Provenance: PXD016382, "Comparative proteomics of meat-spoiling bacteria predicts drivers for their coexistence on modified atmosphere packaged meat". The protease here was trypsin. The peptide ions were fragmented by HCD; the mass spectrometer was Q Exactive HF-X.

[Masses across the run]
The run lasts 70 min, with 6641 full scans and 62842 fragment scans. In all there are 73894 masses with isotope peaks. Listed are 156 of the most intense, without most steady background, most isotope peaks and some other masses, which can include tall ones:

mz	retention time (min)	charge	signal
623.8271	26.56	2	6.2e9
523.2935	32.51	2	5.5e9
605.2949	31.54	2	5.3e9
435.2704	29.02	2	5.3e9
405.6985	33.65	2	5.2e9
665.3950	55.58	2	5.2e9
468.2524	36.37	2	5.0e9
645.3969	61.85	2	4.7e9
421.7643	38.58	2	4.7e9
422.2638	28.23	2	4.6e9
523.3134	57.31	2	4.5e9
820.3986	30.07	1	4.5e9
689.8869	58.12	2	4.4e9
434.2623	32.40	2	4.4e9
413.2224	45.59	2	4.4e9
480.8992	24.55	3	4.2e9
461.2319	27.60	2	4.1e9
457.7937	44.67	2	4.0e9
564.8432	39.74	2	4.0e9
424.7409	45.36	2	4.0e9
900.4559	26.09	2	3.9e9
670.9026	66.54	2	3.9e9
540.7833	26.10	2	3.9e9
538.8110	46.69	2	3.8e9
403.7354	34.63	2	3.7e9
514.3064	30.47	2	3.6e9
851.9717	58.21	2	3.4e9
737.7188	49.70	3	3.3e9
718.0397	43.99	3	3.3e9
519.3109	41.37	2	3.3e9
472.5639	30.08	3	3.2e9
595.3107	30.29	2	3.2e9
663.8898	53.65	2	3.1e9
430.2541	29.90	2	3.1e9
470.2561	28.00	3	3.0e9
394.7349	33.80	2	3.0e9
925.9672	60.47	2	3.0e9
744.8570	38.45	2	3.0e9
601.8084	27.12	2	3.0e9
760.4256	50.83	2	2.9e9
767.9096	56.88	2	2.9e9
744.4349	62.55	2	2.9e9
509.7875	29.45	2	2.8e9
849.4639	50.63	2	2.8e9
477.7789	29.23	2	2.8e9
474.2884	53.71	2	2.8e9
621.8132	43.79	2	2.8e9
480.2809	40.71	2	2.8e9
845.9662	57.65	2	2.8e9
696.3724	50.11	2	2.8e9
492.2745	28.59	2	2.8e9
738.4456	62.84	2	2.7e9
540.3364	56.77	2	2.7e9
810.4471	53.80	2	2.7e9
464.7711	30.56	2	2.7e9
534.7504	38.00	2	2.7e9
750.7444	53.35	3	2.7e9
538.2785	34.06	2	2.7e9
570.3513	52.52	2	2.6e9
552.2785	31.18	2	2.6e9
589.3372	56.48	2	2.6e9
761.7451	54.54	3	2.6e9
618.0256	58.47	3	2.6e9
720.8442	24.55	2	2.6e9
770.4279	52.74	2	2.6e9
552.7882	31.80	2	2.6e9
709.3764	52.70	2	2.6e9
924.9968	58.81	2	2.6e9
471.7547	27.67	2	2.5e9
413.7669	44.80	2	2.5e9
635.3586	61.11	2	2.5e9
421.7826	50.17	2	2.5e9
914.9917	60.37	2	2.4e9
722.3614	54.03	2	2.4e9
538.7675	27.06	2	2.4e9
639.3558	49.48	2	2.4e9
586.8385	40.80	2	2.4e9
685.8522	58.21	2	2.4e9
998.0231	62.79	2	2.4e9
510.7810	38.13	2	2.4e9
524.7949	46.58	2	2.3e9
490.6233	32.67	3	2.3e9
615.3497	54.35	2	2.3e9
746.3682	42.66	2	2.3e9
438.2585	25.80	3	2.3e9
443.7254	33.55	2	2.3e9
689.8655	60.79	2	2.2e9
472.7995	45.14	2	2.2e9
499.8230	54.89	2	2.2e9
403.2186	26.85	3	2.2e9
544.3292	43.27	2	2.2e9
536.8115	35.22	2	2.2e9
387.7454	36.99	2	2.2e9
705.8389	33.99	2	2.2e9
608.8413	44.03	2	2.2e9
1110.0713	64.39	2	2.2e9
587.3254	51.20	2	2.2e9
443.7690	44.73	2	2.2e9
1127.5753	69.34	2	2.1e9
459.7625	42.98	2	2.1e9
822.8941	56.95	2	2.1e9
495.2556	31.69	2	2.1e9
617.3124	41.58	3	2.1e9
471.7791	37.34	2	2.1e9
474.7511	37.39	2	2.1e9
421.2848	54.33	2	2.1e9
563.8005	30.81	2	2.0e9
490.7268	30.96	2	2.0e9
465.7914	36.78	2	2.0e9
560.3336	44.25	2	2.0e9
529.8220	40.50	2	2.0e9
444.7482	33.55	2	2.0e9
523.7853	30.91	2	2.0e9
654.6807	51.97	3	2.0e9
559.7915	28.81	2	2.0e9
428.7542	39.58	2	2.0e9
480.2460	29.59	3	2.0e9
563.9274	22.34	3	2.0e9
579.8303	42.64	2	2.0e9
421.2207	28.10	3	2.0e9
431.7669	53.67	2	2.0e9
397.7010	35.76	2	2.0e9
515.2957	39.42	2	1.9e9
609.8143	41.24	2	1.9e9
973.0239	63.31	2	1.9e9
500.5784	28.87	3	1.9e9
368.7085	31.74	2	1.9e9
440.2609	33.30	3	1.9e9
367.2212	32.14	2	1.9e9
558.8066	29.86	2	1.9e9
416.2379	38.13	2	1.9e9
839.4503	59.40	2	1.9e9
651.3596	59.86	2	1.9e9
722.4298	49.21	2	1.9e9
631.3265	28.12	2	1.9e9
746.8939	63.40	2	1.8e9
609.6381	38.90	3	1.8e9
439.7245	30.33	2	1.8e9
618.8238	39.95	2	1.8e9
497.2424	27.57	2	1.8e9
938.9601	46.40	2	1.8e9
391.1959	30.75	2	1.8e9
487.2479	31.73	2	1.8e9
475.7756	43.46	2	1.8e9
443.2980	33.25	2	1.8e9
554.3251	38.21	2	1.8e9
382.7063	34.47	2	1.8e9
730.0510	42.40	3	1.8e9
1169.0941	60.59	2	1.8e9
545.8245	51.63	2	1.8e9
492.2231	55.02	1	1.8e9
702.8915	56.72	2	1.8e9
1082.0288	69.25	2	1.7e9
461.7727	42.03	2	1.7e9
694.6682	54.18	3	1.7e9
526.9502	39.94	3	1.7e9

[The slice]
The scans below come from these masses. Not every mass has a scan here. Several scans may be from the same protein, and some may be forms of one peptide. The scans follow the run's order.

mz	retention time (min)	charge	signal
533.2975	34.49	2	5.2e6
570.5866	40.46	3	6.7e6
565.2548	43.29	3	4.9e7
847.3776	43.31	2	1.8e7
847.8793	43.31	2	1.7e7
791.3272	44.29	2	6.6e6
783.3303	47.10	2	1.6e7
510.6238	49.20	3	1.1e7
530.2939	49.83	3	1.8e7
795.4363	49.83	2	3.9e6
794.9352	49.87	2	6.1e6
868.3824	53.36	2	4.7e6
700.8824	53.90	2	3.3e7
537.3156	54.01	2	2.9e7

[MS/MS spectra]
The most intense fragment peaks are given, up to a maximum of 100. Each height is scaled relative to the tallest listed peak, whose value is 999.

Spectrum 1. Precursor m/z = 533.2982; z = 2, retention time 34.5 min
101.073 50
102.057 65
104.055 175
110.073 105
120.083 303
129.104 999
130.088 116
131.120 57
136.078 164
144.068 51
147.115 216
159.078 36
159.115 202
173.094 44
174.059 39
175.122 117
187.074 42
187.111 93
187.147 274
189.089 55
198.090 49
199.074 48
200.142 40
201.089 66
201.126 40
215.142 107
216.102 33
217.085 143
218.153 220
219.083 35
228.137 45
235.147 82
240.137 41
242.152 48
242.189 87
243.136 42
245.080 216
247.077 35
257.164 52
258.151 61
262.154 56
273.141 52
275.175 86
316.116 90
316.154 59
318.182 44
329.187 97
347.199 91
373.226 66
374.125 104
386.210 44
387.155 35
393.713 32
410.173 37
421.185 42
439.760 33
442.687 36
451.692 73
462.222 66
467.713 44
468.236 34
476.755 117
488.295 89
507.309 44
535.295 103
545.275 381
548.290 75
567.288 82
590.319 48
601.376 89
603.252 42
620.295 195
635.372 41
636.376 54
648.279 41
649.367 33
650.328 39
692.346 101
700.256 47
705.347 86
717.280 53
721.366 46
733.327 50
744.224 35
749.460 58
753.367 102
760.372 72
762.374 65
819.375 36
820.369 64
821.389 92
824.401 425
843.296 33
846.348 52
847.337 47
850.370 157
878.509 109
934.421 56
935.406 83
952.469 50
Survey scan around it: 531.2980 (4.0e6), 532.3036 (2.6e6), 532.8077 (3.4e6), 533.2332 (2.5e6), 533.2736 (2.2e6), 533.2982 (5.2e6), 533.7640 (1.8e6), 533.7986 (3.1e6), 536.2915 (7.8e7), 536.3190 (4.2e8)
Proposed peptide: LKAWYEQK (99%)
Fragment assignments: 101.073 (imm Q) | 102.057 (imm E) | 129.104 (y1-H2O) | 130.088 (y1-NH3) | 136.078 (imm Y) | 147.115 (y1) | 242.189 (b2) | 257.164 (y2-H2O) | 258.151 (y2-NH3) | 275.175 (y2) | 386.210 (y3-H2O) | 468.236 (y7-NH3(2+)) | 476.755 (y7(2+)) | 567.288 (y4) | 753.367 (y5) | 824.401 (y6)

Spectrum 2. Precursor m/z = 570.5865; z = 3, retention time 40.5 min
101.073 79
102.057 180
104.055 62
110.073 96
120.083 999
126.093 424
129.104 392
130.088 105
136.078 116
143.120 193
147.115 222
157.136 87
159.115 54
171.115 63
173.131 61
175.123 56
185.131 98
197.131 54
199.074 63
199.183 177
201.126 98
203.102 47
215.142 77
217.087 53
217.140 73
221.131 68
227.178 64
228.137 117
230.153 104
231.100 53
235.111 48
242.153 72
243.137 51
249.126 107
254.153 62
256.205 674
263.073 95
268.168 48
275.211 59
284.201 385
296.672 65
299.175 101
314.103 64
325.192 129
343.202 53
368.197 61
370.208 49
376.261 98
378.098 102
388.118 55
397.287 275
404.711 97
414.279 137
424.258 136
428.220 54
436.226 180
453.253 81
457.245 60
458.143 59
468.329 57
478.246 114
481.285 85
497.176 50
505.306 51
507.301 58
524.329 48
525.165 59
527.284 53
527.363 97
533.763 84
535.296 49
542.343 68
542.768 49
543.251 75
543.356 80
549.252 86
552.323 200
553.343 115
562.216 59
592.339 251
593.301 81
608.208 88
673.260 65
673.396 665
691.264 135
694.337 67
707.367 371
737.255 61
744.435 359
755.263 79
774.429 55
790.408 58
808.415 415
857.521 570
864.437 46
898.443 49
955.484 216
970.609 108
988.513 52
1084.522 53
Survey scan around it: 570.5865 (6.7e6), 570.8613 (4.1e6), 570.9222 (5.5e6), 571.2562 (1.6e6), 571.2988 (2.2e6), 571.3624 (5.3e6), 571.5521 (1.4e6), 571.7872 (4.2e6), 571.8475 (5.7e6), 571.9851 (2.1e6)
Proposed peptide: M[Oxidation]DDFTEFTDSETKK (99%)
Fragment assignments: 102.057 (imm E) | 104.055 (imm M) | 120.083 (imm F) | 129.104 (y1-H2O) | 130.088 (y1-NH3) | 147.115 (y1) | 199.074 (b2-CH4SO) | 263.073 (b2) | 275.211 (y2) | 296.672 (y5(2+)) | 314.103 (b3-CH4SO) | 376.261 (y3) | 378.098 (b3) | 404.711 (y7(2+)) | 478.246 (y8(2+)) | 505.306 (y4) | 533.763 (y9-H2O(2+)) | 542.768 (y9(2+)) | 549.252 (p-CH4SO(3+)) | 592.339 (y5) | 608.208 (b5-H2O) | 691.264 (b6-CH4SO) | 707.367 (y6) | 737.255 (b6-H2O) | 755.263 (b6) | 790.408 (y7-H2O) | 808.415 (y7) | 955.484 (y8) | 1084.522 (y9)

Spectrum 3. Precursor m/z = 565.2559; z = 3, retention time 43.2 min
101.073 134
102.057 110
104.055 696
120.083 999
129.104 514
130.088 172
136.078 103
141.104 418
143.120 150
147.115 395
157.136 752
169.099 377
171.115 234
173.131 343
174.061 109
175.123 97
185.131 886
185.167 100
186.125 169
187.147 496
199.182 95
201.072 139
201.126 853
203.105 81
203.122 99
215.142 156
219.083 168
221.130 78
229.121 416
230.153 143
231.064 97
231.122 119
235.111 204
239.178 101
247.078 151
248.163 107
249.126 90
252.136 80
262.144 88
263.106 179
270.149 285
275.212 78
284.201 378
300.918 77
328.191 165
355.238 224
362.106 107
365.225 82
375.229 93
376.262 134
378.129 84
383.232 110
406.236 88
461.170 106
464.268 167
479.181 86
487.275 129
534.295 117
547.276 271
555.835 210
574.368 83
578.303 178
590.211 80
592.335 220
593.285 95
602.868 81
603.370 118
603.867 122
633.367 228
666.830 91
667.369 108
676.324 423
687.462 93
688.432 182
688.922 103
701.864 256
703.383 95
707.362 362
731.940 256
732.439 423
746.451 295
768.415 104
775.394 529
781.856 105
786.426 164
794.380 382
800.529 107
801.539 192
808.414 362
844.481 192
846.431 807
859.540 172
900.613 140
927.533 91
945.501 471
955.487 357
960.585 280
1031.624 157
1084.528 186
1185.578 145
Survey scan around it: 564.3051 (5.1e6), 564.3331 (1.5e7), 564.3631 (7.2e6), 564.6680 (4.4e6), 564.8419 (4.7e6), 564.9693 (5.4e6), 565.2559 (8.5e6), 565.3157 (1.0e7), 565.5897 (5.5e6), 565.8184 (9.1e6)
Against scan 2, the neutral mass is about 15.99 Da lighter. The peaks in common include scan 2's y1, y2, y3, y5, y6, y7, y8 and y9. Moved by the same mass: that scan's b2 to 247.078, b3 to 362.106.
Proposed peptide: MDDFTEFTDSETKK (99%)
Fragment assignments: 102.057 (imm E) | 104.055 (imm M) | 120.083 (imm F) | 129.104 (y1-H2O) | 130.088 (y1-NH3) | 147.115 (y1) | 219.083 (a2) | 247.078 (b2) | 275.212 (y2) | 362.106 (b3) | 376.262 (y3) | 479.181 (internal DDFT) | 592.335 (y5) | 593.285 (y10(2+)) | 666.830 (y11(2+)) | 707.362 (y6) | 781.856 (y13(2+)) | 808.414 (y7) | 955.487 (y8) | 1084.528 (y9) | 1185.578 (y10)

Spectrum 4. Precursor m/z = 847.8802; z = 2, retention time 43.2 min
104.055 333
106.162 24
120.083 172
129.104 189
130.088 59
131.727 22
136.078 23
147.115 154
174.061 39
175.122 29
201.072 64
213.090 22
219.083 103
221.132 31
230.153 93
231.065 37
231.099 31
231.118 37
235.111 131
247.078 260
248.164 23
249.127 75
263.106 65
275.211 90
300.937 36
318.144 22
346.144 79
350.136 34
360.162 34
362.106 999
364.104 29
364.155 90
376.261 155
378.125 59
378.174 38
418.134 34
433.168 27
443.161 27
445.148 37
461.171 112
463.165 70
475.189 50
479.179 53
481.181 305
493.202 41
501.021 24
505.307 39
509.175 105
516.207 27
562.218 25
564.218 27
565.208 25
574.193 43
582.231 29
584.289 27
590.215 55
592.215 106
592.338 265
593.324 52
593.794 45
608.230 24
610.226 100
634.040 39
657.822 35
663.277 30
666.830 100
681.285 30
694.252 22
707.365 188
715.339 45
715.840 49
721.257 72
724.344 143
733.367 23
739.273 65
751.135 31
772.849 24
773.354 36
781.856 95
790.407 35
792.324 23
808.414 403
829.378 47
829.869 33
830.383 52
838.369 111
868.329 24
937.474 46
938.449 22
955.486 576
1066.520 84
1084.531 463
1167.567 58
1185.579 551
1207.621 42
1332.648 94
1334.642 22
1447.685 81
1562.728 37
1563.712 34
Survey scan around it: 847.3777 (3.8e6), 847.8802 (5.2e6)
Proposed peptide: MDDFTEFTDSETKK selected as M+1 (99%)
Fragment assignments: 104.055 (imm M) | 120.083 (imm F) | 129.104 (y1-H2O) | 130.088 (y1-NH3) | 147.115 (y1) | 213.090 (internal TE-H2O) | 219.083 (a2) | 221.132 (internal FT-CO) | 230.153 (internal TK) | 231.065 (internal DD) | 231.099 (internal TE) | 231.118 (internal FT-H2O) | 235.111 (internal DF-CO) | 247.078 (b2) | 249.127 (internal FT) | 263.106 (internal DF) | 275.211 (y2) | 346.144 (internal DFT-H2O) | 360.162 (internal FTE-H2O) | 362.106 (b3) | 364.155 (internal DFT) | 376.261 (y3) | 378.174 (internal FTE) | 481.181 (a4) | 493.202 (internal DFTE) | 505.307 (y4) | 509.175 (b4) | 582.231 (a5) | 584.289 (y10-H2O(2+)) | 592.215 (b5-H2O) | 592.338 (y5) | 610.226 (b5) | 657.822 (y11-H2O(2+)) | 666.830 (y11(2+)) | 707.365 (y6) | 715.339 (y12-H2O(2+)) | 715.840 (y12-H2O(2+) M+1) | 721.257 (b6-H2O) | 724.344 (y12(2+)) | 739.273 (b6) | 772.849 (y13-H2O(2+)) | 773.354 (y13-H2O(2+) M+1) | 781.856 (y13(2+)) | 790.407 (y7-H2O) | 808.414 (y7) | 838.369 (p-H2O(2+)) | 868.329 (b7-H2O) | 937.474 (y8-H2O) | 955.486 (y8) | 1066.520 (y9-H2O) | 1084.531 (y9) | 1167.567 (y10-H2O) | 1185.579 (y10) | 1332.648 (y11) | 1447.685 (y12)

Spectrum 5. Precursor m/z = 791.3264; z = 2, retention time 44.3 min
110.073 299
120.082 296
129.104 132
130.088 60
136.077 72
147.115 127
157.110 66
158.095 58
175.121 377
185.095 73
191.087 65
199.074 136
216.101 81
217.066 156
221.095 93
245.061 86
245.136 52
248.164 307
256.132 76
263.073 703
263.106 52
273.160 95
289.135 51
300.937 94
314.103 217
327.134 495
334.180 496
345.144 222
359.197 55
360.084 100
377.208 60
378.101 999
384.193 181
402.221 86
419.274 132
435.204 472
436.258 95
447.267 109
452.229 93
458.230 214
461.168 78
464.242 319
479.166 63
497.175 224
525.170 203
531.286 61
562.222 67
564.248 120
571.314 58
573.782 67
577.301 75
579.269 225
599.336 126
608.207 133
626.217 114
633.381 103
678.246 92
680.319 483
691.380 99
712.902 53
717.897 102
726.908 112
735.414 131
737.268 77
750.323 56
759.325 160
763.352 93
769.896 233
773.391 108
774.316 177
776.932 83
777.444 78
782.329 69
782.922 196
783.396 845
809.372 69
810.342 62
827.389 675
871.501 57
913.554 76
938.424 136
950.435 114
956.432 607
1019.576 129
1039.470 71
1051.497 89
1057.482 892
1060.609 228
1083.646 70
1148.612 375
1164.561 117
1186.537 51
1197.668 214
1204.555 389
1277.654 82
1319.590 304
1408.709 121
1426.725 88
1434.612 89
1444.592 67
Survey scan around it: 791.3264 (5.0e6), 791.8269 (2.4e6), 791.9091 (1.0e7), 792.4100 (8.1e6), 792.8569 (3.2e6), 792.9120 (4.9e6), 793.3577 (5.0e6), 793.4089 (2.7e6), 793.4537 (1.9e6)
Against scan 2, this peptide measures about 128.10 Da lighter. Recurring here: scan 2's b2, b3 and y1. Moved by the same mass: scan 2's y3 to 248.164 (y2 here), y4 to 377.208 (y3 here), y5 to 464.242 (y4 here), y6 to 579.269 (y5 here), y7 to 680.319 (y6 here).
Proposed peptide: M[Oxidation]DDFTEFTDSETK (99%)
Fragment assignments: 120.082 (imm F) | 129.104 (y1-H2O) | 130.088 (y1-NH3) | 147.115 (y1) | 199.074 (b2-CH4SO) | 245.061 (b2-H2O) | 248.164 (y2) | 263.073 (b2) | 263.106 (internal DF) | 314.103 (b3-CH4SO) | 359.197 (y3-H2O) | 377.208 (y3) | 378.101 (b3) | 464.242 (y4) | 497.175 (a4) | 525.170 (b4) | 562.222 (b5-CH4SO) | 579.269 (y5) | 608.207 (b5-H2O) | 626.217 (b5) | 680.319 (y6) | 759.325 (p-CH4SO(2+)) | 782.329 (p-H2O(2+)) | 809.372 (y7-H2O) | 827.389 (y7) | 938.424 (y8-H2O) | 956.432 (y8) | 1039.470 (y9-H2O) | 1057.482 (y9) | 1186.537 (y10-H2O) | 1204.555 (y10) | 1319.590 (y11) | 1434.612 (y12)
Likely also present: RYDEVTGETILMR, charge 2, m/z 791.91; its peaks: 175.121 (y1) | 435.204 (b3) | 564.248 (b4) | 633.381 (y5) | 950.435 (b8) | 1019.576 (y9) | 1148.612 (y10) | 1164.561 (b10) | 1277.654 (b11)

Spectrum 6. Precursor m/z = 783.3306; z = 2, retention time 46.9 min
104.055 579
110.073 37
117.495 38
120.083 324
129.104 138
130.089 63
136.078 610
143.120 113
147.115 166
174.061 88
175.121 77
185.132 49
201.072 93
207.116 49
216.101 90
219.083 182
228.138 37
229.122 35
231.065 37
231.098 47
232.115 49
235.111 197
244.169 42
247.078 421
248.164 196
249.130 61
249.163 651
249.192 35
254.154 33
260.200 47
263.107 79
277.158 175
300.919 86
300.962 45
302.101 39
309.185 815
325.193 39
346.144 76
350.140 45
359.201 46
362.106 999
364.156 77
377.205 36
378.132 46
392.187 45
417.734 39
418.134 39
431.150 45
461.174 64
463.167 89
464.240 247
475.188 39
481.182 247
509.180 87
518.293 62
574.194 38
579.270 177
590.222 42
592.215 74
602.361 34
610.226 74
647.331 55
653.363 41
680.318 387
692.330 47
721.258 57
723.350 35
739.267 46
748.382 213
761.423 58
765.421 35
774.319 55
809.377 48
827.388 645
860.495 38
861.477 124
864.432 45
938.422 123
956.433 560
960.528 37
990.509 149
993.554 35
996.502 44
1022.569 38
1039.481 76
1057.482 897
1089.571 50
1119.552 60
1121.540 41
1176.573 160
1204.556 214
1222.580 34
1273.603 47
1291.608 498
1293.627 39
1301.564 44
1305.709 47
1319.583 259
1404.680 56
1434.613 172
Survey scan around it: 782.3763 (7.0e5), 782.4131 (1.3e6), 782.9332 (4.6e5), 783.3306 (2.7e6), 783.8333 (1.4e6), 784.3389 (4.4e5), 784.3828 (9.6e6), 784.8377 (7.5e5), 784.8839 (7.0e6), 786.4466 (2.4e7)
Compared with scan 5, the neutral mass is about 15.99 Da lighter. The peaks in common include that scan's y5, y6, y7, y8, y9, y10, y11 and y12. Shifted by that mass: scan 5's b2 to 247.078, b3 to 362.106, b4 to 509.180, b5 to 610.226.
Proposed peptide: MDDFTEFTDSETK (99%)
Fragment assignments: 104.055 (imm M) | 120.083 (imm F) | 129.104 (y1-H2O) | 130.089 (y1-NH3) | 147.115 (y1) | 219.083 (a2) | 231.065 (internal DD) | 235.111 (internal DF-CO) | 247.078 (b2) | 248.164 (y2) | 263.107 (internal DF) | 346.144 (internal DFT-H2O) | 359.201 (y3-H2O) | 362.106 (b3) | 364.156 (internal DFT) | 377.205 (y3) | 378.132 (internal DDF) | 464.240 (y4) | 481.182 (a4) | 509.180 (b4) | 579.270 (y5) | 592.215 (b5-H2O) | 610.226 (b5) | 680.318 (y6) | 721.258 (b6-H2O) | 739.267 (b6) | 774.319 (p-H2O(2+)) | 809.377 (y7-H2O) | 827.388 (y7) | 938.422 (y8-H2O) | 956.433 (y8) | 1039.481 (y9-H2O) | 1057.482 (y9) | 1204.556 (y10) | 1301.564 (y11-H2O) | 1319.583 (y11) | 1434.613 (y12)

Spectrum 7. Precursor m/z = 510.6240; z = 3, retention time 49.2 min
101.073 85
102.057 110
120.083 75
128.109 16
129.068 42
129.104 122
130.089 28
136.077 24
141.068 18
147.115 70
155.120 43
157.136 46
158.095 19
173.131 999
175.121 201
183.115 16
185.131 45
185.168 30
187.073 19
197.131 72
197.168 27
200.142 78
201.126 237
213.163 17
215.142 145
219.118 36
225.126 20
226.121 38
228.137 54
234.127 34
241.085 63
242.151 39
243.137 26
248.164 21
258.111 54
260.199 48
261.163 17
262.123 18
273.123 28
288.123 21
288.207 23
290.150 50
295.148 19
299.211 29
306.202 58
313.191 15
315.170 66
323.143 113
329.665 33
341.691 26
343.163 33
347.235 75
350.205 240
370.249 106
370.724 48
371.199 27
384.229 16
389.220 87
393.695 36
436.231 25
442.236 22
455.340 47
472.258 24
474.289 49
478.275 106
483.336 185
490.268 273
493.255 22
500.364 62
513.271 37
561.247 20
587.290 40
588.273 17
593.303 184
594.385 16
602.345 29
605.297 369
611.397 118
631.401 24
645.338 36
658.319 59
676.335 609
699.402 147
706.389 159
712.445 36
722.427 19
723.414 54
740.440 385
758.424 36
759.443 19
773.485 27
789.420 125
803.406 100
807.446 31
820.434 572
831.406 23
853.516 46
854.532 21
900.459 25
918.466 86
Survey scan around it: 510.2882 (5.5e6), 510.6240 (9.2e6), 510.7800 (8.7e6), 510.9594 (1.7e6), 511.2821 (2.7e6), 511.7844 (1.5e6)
Proposed peptide: KVAALQEIADTVDR selected as M+1 (98%)
Fragment assignments: 101.073 (imm Q) | 102.057 (imm E) | 158.095 (y1-NH3) | 175.121 (y1) | 273.123 (y2-NH3) | 288.123 (internal ADT) | 290.150 (y2) | 299.211 (b3) | 306.202 (b6(2+)) | 313.191 (internal ALQ) | 329.665 (y6-H2O(2+)) | 370.249 (b4) | 370.724 (b7(2+)) | 371.199 (internal LQE) | 384.229 (internal AALQ) | 389.220 (y3) | 442.236 (internal ALQE) | 455.340 (a5) | 472.258 (y4-H2O) | 483.336 (b5) | 490.268 (y4) | 587.290 (y5-H2O) | 588.273 (y5-NH3) | 605.297 (y5) | 611.397 (b6) | 658.319 (y6-H2O) | 676.335 (y6) | 712.445 (a7) | 722.427 (b7-H2O) | 723.414 (b7-NH3) | 740.440 (b7) | 789.420 (y7) | 900.459 (y8-H2O) | 918.466 (y8)

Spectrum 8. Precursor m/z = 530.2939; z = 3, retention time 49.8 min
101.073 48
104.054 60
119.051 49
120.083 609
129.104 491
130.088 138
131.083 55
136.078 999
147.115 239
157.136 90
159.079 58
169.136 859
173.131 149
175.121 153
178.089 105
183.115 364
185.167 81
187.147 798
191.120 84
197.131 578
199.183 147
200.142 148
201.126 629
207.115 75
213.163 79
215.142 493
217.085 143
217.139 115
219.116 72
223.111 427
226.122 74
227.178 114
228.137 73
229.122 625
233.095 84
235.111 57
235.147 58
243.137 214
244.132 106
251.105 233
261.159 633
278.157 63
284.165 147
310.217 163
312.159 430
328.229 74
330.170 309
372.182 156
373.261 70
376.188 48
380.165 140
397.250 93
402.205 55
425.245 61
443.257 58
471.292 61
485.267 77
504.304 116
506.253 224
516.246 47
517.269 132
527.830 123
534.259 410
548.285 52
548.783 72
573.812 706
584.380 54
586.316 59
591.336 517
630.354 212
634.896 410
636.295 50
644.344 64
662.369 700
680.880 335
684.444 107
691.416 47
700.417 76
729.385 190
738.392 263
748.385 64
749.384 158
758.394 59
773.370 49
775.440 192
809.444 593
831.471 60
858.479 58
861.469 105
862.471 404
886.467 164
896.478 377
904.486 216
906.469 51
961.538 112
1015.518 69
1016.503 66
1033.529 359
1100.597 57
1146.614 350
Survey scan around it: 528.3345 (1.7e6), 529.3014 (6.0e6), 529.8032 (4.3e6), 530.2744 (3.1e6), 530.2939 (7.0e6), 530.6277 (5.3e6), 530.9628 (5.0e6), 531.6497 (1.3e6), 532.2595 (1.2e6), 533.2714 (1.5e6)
Proposed peptide: LDTILEELKGTDNK (99%)
Fragment assignments: 129.104 (y1-H2O) | 130.088 (y1-NH3) | 131.083 (y2(2+)) | 147.115 (y1) | 201.126 (a2) | 229.122 (b2) | 244.132 (y2-NH3) | 261.159 (y2) | 310.217 (internal TIL-H2O) | 312.159 (b3-H2O) | 328.229 (internal TIL) | 330.170 (b3) | 372.182 (internal LEE) | 376.188 (y3) | 402.205 (internal KGTD) | 425.245 (b4-H2O) | 443.257 (b4) | 485.267 (internal ILEE) | 516.246 (y5-H2O) | 517.269 (y9(2+)) | 534.259 (y5) | 573.812 (y10(2+)) | 630.354 (y11(2+)) | 644.344 (y6-H2O) | 680.880 (y12(2+)) | 729.385 (y13-H2O(2+)) | 738.392 (y13(2+)) | 775.440 (y7) | 886.467 (y8-H2O) | 904.486 (y8) | 1015.518 (y9-H2O) | 1016.503 (y9-NH3) | 1033.529 (y9) | 1146.614 (y10)
Likely also present: YSFASMVVR, charge 2, m/z 530.28; its peaks: 175.121 (y1) | 251.105 (b2) | 373.261 (y3) | 504.304 (y4) | 591.336 (y5) | 809.444 (y7) | 896.478 (y8)

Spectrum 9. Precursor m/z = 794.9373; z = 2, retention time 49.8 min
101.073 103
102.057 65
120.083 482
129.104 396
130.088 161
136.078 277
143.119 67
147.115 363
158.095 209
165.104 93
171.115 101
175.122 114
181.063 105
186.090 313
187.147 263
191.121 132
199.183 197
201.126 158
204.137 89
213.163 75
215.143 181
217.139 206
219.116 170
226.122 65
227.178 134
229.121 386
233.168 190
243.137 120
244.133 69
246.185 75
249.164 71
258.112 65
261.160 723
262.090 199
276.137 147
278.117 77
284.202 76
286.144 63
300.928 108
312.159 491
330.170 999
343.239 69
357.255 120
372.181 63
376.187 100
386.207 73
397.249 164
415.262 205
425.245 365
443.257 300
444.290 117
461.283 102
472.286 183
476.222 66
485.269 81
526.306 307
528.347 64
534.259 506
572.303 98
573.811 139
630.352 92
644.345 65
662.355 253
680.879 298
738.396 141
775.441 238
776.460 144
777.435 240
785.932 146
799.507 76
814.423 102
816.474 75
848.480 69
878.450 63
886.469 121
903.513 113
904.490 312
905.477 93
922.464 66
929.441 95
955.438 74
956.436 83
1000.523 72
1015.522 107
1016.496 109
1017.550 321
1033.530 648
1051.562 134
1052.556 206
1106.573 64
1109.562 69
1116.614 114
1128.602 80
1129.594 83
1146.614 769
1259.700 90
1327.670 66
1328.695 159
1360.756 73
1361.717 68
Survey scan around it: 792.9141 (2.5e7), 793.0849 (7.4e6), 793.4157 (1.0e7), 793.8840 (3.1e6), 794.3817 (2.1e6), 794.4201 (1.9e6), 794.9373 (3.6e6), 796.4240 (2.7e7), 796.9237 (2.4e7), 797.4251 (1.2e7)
The same neutral mass as scan 8, at another charge and at about the same time. The peaks in common include that scan's y7, y8, y9, y10, y10(2+), y11(2+), y12(2+) and y13(2+).
Proposed peptide: LDTILEELKGTDNK (99%)
Fragment assignments: 102.057 (imm E) | 129.104 (y1-H2O) | 130.088 (y1-NH3) | 147.115 (y1) | 187.147 (internal TI-CO) | 199.183 (internal IL-CO) | 201.126 (a2) | 215.143 (internal TI) | 227.178 (internal IL) | 229.121 (b2) | 243.137 (internal LE) | 244.133 (y2-NH3) | 261.160 (y2) | 312.159 (b3-H2O) | 330.170 (b3) | 372.181 (internal LEE) | 376.187 (y3) | 415.262 (a4) | 425.245 (b4-H2O) | 443.257 (b4) | 485.269 (internal ILEE) | 534.259 (y5) | 573.811 (y10(2+)) | 630.352 (y11(2+)) | 644.345 (y6-H2O) | 662.355 (y6) | 680.879 (y12(2+)) | 738.396 (y13(2+)) | 775.441 (y7) | 785.932 (p-H2O(2+)) | 814.423 (b7) | 886.469 (y8-H2O) | 904.490 (y8) | 1015.522 (y9-H2O) | 1016.496 (y9-NH3) | 1033.530 (y9) | 1128.602 (y10-H2O) | 1129.594 (y10-NH3) | 1146.614 (y10) | 1259.700 (y11) | 1360.756 (y12)

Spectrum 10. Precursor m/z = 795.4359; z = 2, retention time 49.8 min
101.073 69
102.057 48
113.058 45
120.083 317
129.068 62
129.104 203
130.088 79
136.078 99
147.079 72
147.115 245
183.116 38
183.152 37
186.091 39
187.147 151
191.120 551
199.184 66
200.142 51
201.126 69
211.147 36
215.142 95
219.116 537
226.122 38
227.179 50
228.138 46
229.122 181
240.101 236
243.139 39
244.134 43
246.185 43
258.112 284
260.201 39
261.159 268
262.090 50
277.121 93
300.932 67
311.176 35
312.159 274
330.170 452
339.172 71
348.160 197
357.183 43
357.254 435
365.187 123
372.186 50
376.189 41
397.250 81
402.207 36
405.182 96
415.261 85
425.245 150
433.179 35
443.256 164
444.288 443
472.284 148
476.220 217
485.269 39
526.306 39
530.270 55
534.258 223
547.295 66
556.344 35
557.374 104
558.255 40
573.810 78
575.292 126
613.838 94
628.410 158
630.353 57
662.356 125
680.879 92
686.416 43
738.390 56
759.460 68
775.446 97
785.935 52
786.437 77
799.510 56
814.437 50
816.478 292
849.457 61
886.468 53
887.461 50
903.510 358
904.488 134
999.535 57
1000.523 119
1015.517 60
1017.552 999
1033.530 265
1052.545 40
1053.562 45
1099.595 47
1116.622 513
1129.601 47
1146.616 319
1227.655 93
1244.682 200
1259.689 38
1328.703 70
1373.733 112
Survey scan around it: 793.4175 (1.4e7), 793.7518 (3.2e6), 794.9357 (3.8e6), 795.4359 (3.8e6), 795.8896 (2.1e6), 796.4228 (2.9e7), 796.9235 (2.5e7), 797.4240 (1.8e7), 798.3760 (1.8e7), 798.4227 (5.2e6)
Proposed peptide: LDTILEELKGTDNK selected as M+1 (99%)
Fragment assignments: 102.057 (imm E) | 129.104 (y1-H2O) | 130.088 (y1-NH3) | 147.115 (y1) | 201.126 (a2) | 229.122 (b2) | 244.134 (y2-NH3) | 261.159 (y2) | 312.159 (b3-H2O) | 330.170 (b3) | 376.189 (y3) | 402.207 (internal KGTD) | 415.261 (a4) | 425.245 (b4-H2O) | 443.256 (b4) | 485.269 (internal ILEE) | 534.258 (y5) | 556.344 (b5) | 573.810 (y10(2+)) | 630.353 (y11(2+)) | 662.356 (y6) | 680.879 (y12(2+)) | 738.390 (y13(2+)) | 775.446 (y7) | 785.935 (p-H2O(2+)) | 786.437 (a7) | 814.437 (b7) | 886.468 (y8-H2O) | 887.461 (y8-NH3) | 904.488 (y8) | 1015.517 (y9-H2O) | 1033.530 (y9) | 1146.616 (y10) | 1328.703 (b12)

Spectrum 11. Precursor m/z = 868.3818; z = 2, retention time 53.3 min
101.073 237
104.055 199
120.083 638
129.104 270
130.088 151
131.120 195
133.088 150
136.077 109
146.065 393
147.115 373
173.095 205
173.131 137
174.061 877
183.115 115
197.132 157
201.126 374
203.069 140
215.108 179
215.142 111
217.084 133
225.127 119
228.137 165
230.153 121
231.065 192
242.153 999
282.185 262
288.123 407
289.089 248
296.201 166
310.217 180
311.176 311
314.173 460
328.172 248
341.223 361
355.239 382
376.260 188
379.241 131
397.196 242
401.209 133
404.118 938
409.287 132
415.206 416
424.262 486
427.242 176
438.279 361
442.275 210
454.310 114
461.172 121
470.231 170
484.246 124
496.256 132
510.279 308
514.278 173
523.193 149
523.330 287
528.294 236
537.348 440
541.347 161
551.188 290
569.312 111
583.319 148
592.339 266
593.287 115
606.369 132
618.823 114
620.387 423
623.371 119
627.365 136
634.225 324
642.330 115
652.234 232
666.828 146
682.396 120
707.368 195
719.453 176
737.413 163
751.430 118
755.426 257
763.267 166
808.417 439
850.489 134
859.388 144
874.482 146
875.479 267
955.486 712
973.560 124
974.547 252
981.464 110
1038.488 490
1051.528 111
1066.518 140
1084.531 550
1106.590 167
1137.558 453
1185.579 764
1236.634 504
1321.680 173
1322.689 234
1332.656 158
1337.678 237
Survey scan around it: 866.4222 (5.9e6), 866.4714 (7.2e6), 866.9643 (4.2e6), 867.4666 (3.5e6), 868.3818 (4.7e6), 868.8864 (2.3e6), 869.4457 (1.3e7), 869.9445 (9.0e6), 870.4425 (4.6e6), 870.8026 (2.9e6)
Relative to scan 3, the neutral mass is about 42.00 Da heavier. The peaks in common include scan 3's y5, y6, y7, y8, y9, y10, y10(2+) and y11(2+). Shifted by that mass: that scan's b2 to 289.089, b3 to 404.118.
Proposed peptide: [Acetyl]-MDDFTEFTDSETKK (99%)
Fragment assignments: 104.055 (imm M) | 120.083 (imm F) | 129.104 (y1-H2O) | 130.088 (y1-NH3) | 146.065 (a1) | 147.115 (y1) | 174.061 (b1) | 289.089 (b2) | 376.260 (y3) | 404.118 (b3) | 523.193 (a4) | 551.188 (b4) | 592.339 (y5) | 593.287 (y10(2+)) | 634.225 (b5-H2O) | 652.234 (b5) | 666.828 (y11(2+)) | 707.368 (y6) | 763.267 (b6-H2O) | 808.417 (y7) | 955.486 (y8) | 1066.518 (y9-H2O) | 1084.531 (y9) | 1185.579 (y10) | 1332.656 (y11)

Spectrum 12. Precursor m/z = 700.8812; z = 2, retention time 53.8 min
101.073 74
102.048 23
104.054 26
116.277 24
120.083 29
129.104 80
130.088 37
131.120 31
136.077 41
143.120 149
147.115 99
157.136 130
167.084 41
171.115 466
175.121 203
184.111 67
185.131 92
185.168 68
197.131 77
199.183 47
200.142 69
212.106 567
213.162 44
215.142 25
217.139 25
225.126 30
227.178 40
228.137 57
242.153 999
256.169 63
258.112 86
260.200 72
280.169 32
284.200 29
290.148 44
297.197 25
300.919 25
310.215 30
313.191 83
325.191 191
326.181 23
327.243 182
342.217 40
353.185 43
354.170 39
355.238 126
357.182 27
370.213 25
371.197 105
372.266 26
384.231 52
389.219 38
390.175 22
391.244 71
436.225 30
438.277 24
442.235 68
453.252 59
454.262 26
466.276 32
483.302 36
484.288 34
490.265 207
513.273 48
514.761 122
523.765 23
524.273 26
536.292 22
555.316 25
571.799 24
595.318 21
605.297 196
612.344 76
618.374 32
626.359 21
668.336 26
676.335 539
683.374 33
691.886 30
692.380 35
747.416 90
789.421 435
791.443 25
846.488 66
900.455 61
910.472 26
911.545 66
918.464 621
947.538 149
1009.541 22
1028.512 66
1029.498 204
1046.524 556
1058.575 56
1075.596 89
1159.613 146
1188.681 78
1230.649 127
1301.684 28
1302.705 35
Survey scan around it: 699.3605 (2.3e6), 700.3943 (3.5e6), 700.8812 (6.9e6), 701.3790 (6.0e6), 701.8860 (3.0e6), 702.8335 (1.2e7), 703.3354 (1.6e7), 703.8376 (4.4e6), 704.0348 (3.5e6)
Proposed peptide: VAALQEIADTVDR (99%)
Fragment assignments: 101.073 (imm Q) | 143.120 (a2) | 157.136 (internal AL-CO) | 171.115 (b2) | 175.121 (y1) | 185.131 (internal AL) | 242.153 (b3) | 256.169 (internal AAL) | 258.112 (internal QE) | 290.148 (y2) | 313.191 (internal ALQ) | 327.243 (a4) | 353.185 (internal LQE-H2O) | 355.238 (b4) | 371.197 (internal LQE) | 384.231 (internal AALQ) | 389.219 (y3) | 442.235 (internal ALQE) | 466.276 (b5-NH3) | 483.302 (b5) | 490.265 (y4) | 514.761 (y9-H2O(2+)) | 523.765 (y9(2+)) | 571.799 (y10-NH3(2+)) | 595.318 (b6-NH3) | 605.297 (y5) | 612.344 (b6) | 676.335 (y6) | 789.421 (y7) | 900.455 (y8-H2O) | 918.464 (y8) | 1028.512 (y9-H2O) | 1029.498 (y9-NH3) | 1046.524 (y9) | 1159.613 (y10) | 1230.649 (y11) | 1301.684 (y12)

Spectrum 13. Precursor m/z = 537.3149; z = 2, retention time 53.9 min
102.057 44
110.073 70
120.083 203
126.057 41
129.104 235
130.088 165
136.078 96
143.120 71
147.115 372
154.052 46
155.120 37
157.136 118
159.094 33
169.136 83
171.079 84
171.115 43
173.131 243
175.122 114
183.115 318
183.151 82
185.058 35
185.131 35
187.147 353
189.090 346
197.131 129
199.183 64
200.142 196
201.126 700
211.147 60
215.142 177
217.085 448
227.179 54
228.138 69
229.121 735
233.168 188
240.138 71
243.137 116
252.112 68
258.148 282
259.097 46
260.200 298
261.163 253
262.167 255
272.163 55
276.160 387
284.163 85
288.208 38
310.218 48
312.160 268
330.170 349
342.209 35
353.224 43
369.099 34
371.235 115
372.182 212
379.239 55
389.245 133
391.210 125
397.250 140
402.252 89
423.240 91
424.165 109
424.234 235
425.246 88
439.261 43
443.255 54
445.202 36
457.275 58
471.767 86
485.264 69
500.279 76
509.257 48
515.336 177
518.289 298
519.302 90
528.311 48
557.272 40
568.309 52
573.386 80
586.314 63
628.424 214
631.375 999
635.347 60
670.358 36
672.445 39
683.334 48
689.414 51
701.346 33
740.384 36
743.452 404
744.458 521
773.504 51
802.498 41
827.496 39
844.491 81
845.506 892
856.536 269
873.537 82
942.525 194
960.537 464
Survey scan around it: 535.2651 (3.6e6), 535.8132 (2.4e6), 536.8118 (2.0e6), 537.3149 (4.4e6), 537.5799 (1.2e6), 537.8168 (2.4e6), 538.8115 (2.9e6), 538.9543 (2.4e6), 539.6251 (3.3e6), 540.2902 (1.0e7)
Against scan 8, this peptide measures about 515.24 Da lighter. Shared peaks include that scan's b2, b3, b4 and y1. Shifted by that mass: that scan's y7 to 260.200 (y2 here), y8 to 389.245 (y3 here), y9 to 518.289 (y4 here), y10 to 631.375 (y5 here).
Proposed peptide: LDTILEELK (99%)
Fragment assignments: 102.057 (imm E) | 129.104 (y1-H2O) | 130.088 (y1-NH3) | 147.115 (y1) | 187.147 (internal TI-CO) | 189.090 (internal DT-CO) | 197.131 (internal TI-H2O) | 199.183 (internal IL-CO) | 201.126 (a2) | 215.142 (internal TI) | 217.085 (internal DT) | 227.179 (internal IL) | 229.121 (b2) | 243.137 (internal LE) | 259.097 (internal EE) | 260.200 (y2) | 312.160 (b3-H2O) | 330.170 (b3) | 371.235 (y3-H2O) | 372.182 (internal LEE) | 389.245 (y3) | 425.246 (b4-H2O) | 443.255 (b4) | 457.275 (internal TILE) | 471.767 (y8-H2O(2+)) | 485.264 (internal ILEE) | 500.279 (y4-H2O) | 518.289 (y4) | 528.311 (p-H2O(2+)) | 631.375 (y5) | 744.458 (y6) | 827.496 (y7-H2O) | 845.506 (y7) | 942.525 (y8-H2O) | 960.537 (y8)
Likely also present: SLAIVQMAIK, charge 2, m/z 537.33; its peaks: 272.163 (b3) | 689.414 (y6) | 802.498 (y7) | 873.537 (y8)

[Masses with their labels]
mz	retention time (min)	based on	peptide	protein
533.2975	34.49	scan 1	LKAWYEQK	Uncharacterized protein (A0AAW9K785)
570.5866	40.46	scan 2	M[Oxidation]DDFTEFTDSETKK	Uncharacterized protein (A0AAW9K785)
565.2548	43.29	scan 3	MDDFTEFTDSETKK	Uncharacterized protein (A0AAW9K785)
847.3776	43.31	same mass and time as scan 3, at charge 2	MDDFTEFTDSETKK	Uncharacterized protein (A0AAW9K785)
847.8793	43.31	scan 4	MDDFTEFTDSETKK selected as M+1	Uncharacterized protein (A0AAW9K785)
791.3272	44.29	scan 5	M[Oxidation]DDFTEFTDSETK	Uncharacterized protein (A0AAW9K785)
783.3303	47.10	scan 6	MDDFTEFTDSETK	Uncharacterized protein (A0AAW9K785)
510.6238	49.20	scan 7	KVAALQEIADTVDR selected as M+1	Uncharacterized protein (A0AAW9K785)
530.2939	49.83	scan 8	LDTILEELKGTDNK	Uncharacterized protein (A0AAW9K785)
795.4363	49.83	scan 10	LDTILEELKGTDNK selected as M+1	Uncharacterized protein (A0AAW9K785)
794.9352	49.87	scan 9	LDTILEELKGTDNK	Uncharacterized protein (A0AAW9K785)
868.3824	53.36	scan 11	[Acetyl]-MDDFTEFTDSETKK	Uncharacterized protein (A0AAW9K785)
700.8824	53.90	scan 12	VAALQEIADTVDR	Uncharacterized protein (A0AAW9K785)
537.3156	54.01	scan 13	LDTILEELK	Uncharacterized protein (A0AAW9K785)

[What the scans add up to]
- Scans 1, 2, 3, 4, 5, 6, 7, 8, 9, 10, 11, 12 and 13: 7 peptides of Uncharacterized protein (RAK27_05670, A0AAW9K785). These scans cover residues 1-49 of its 76 residues.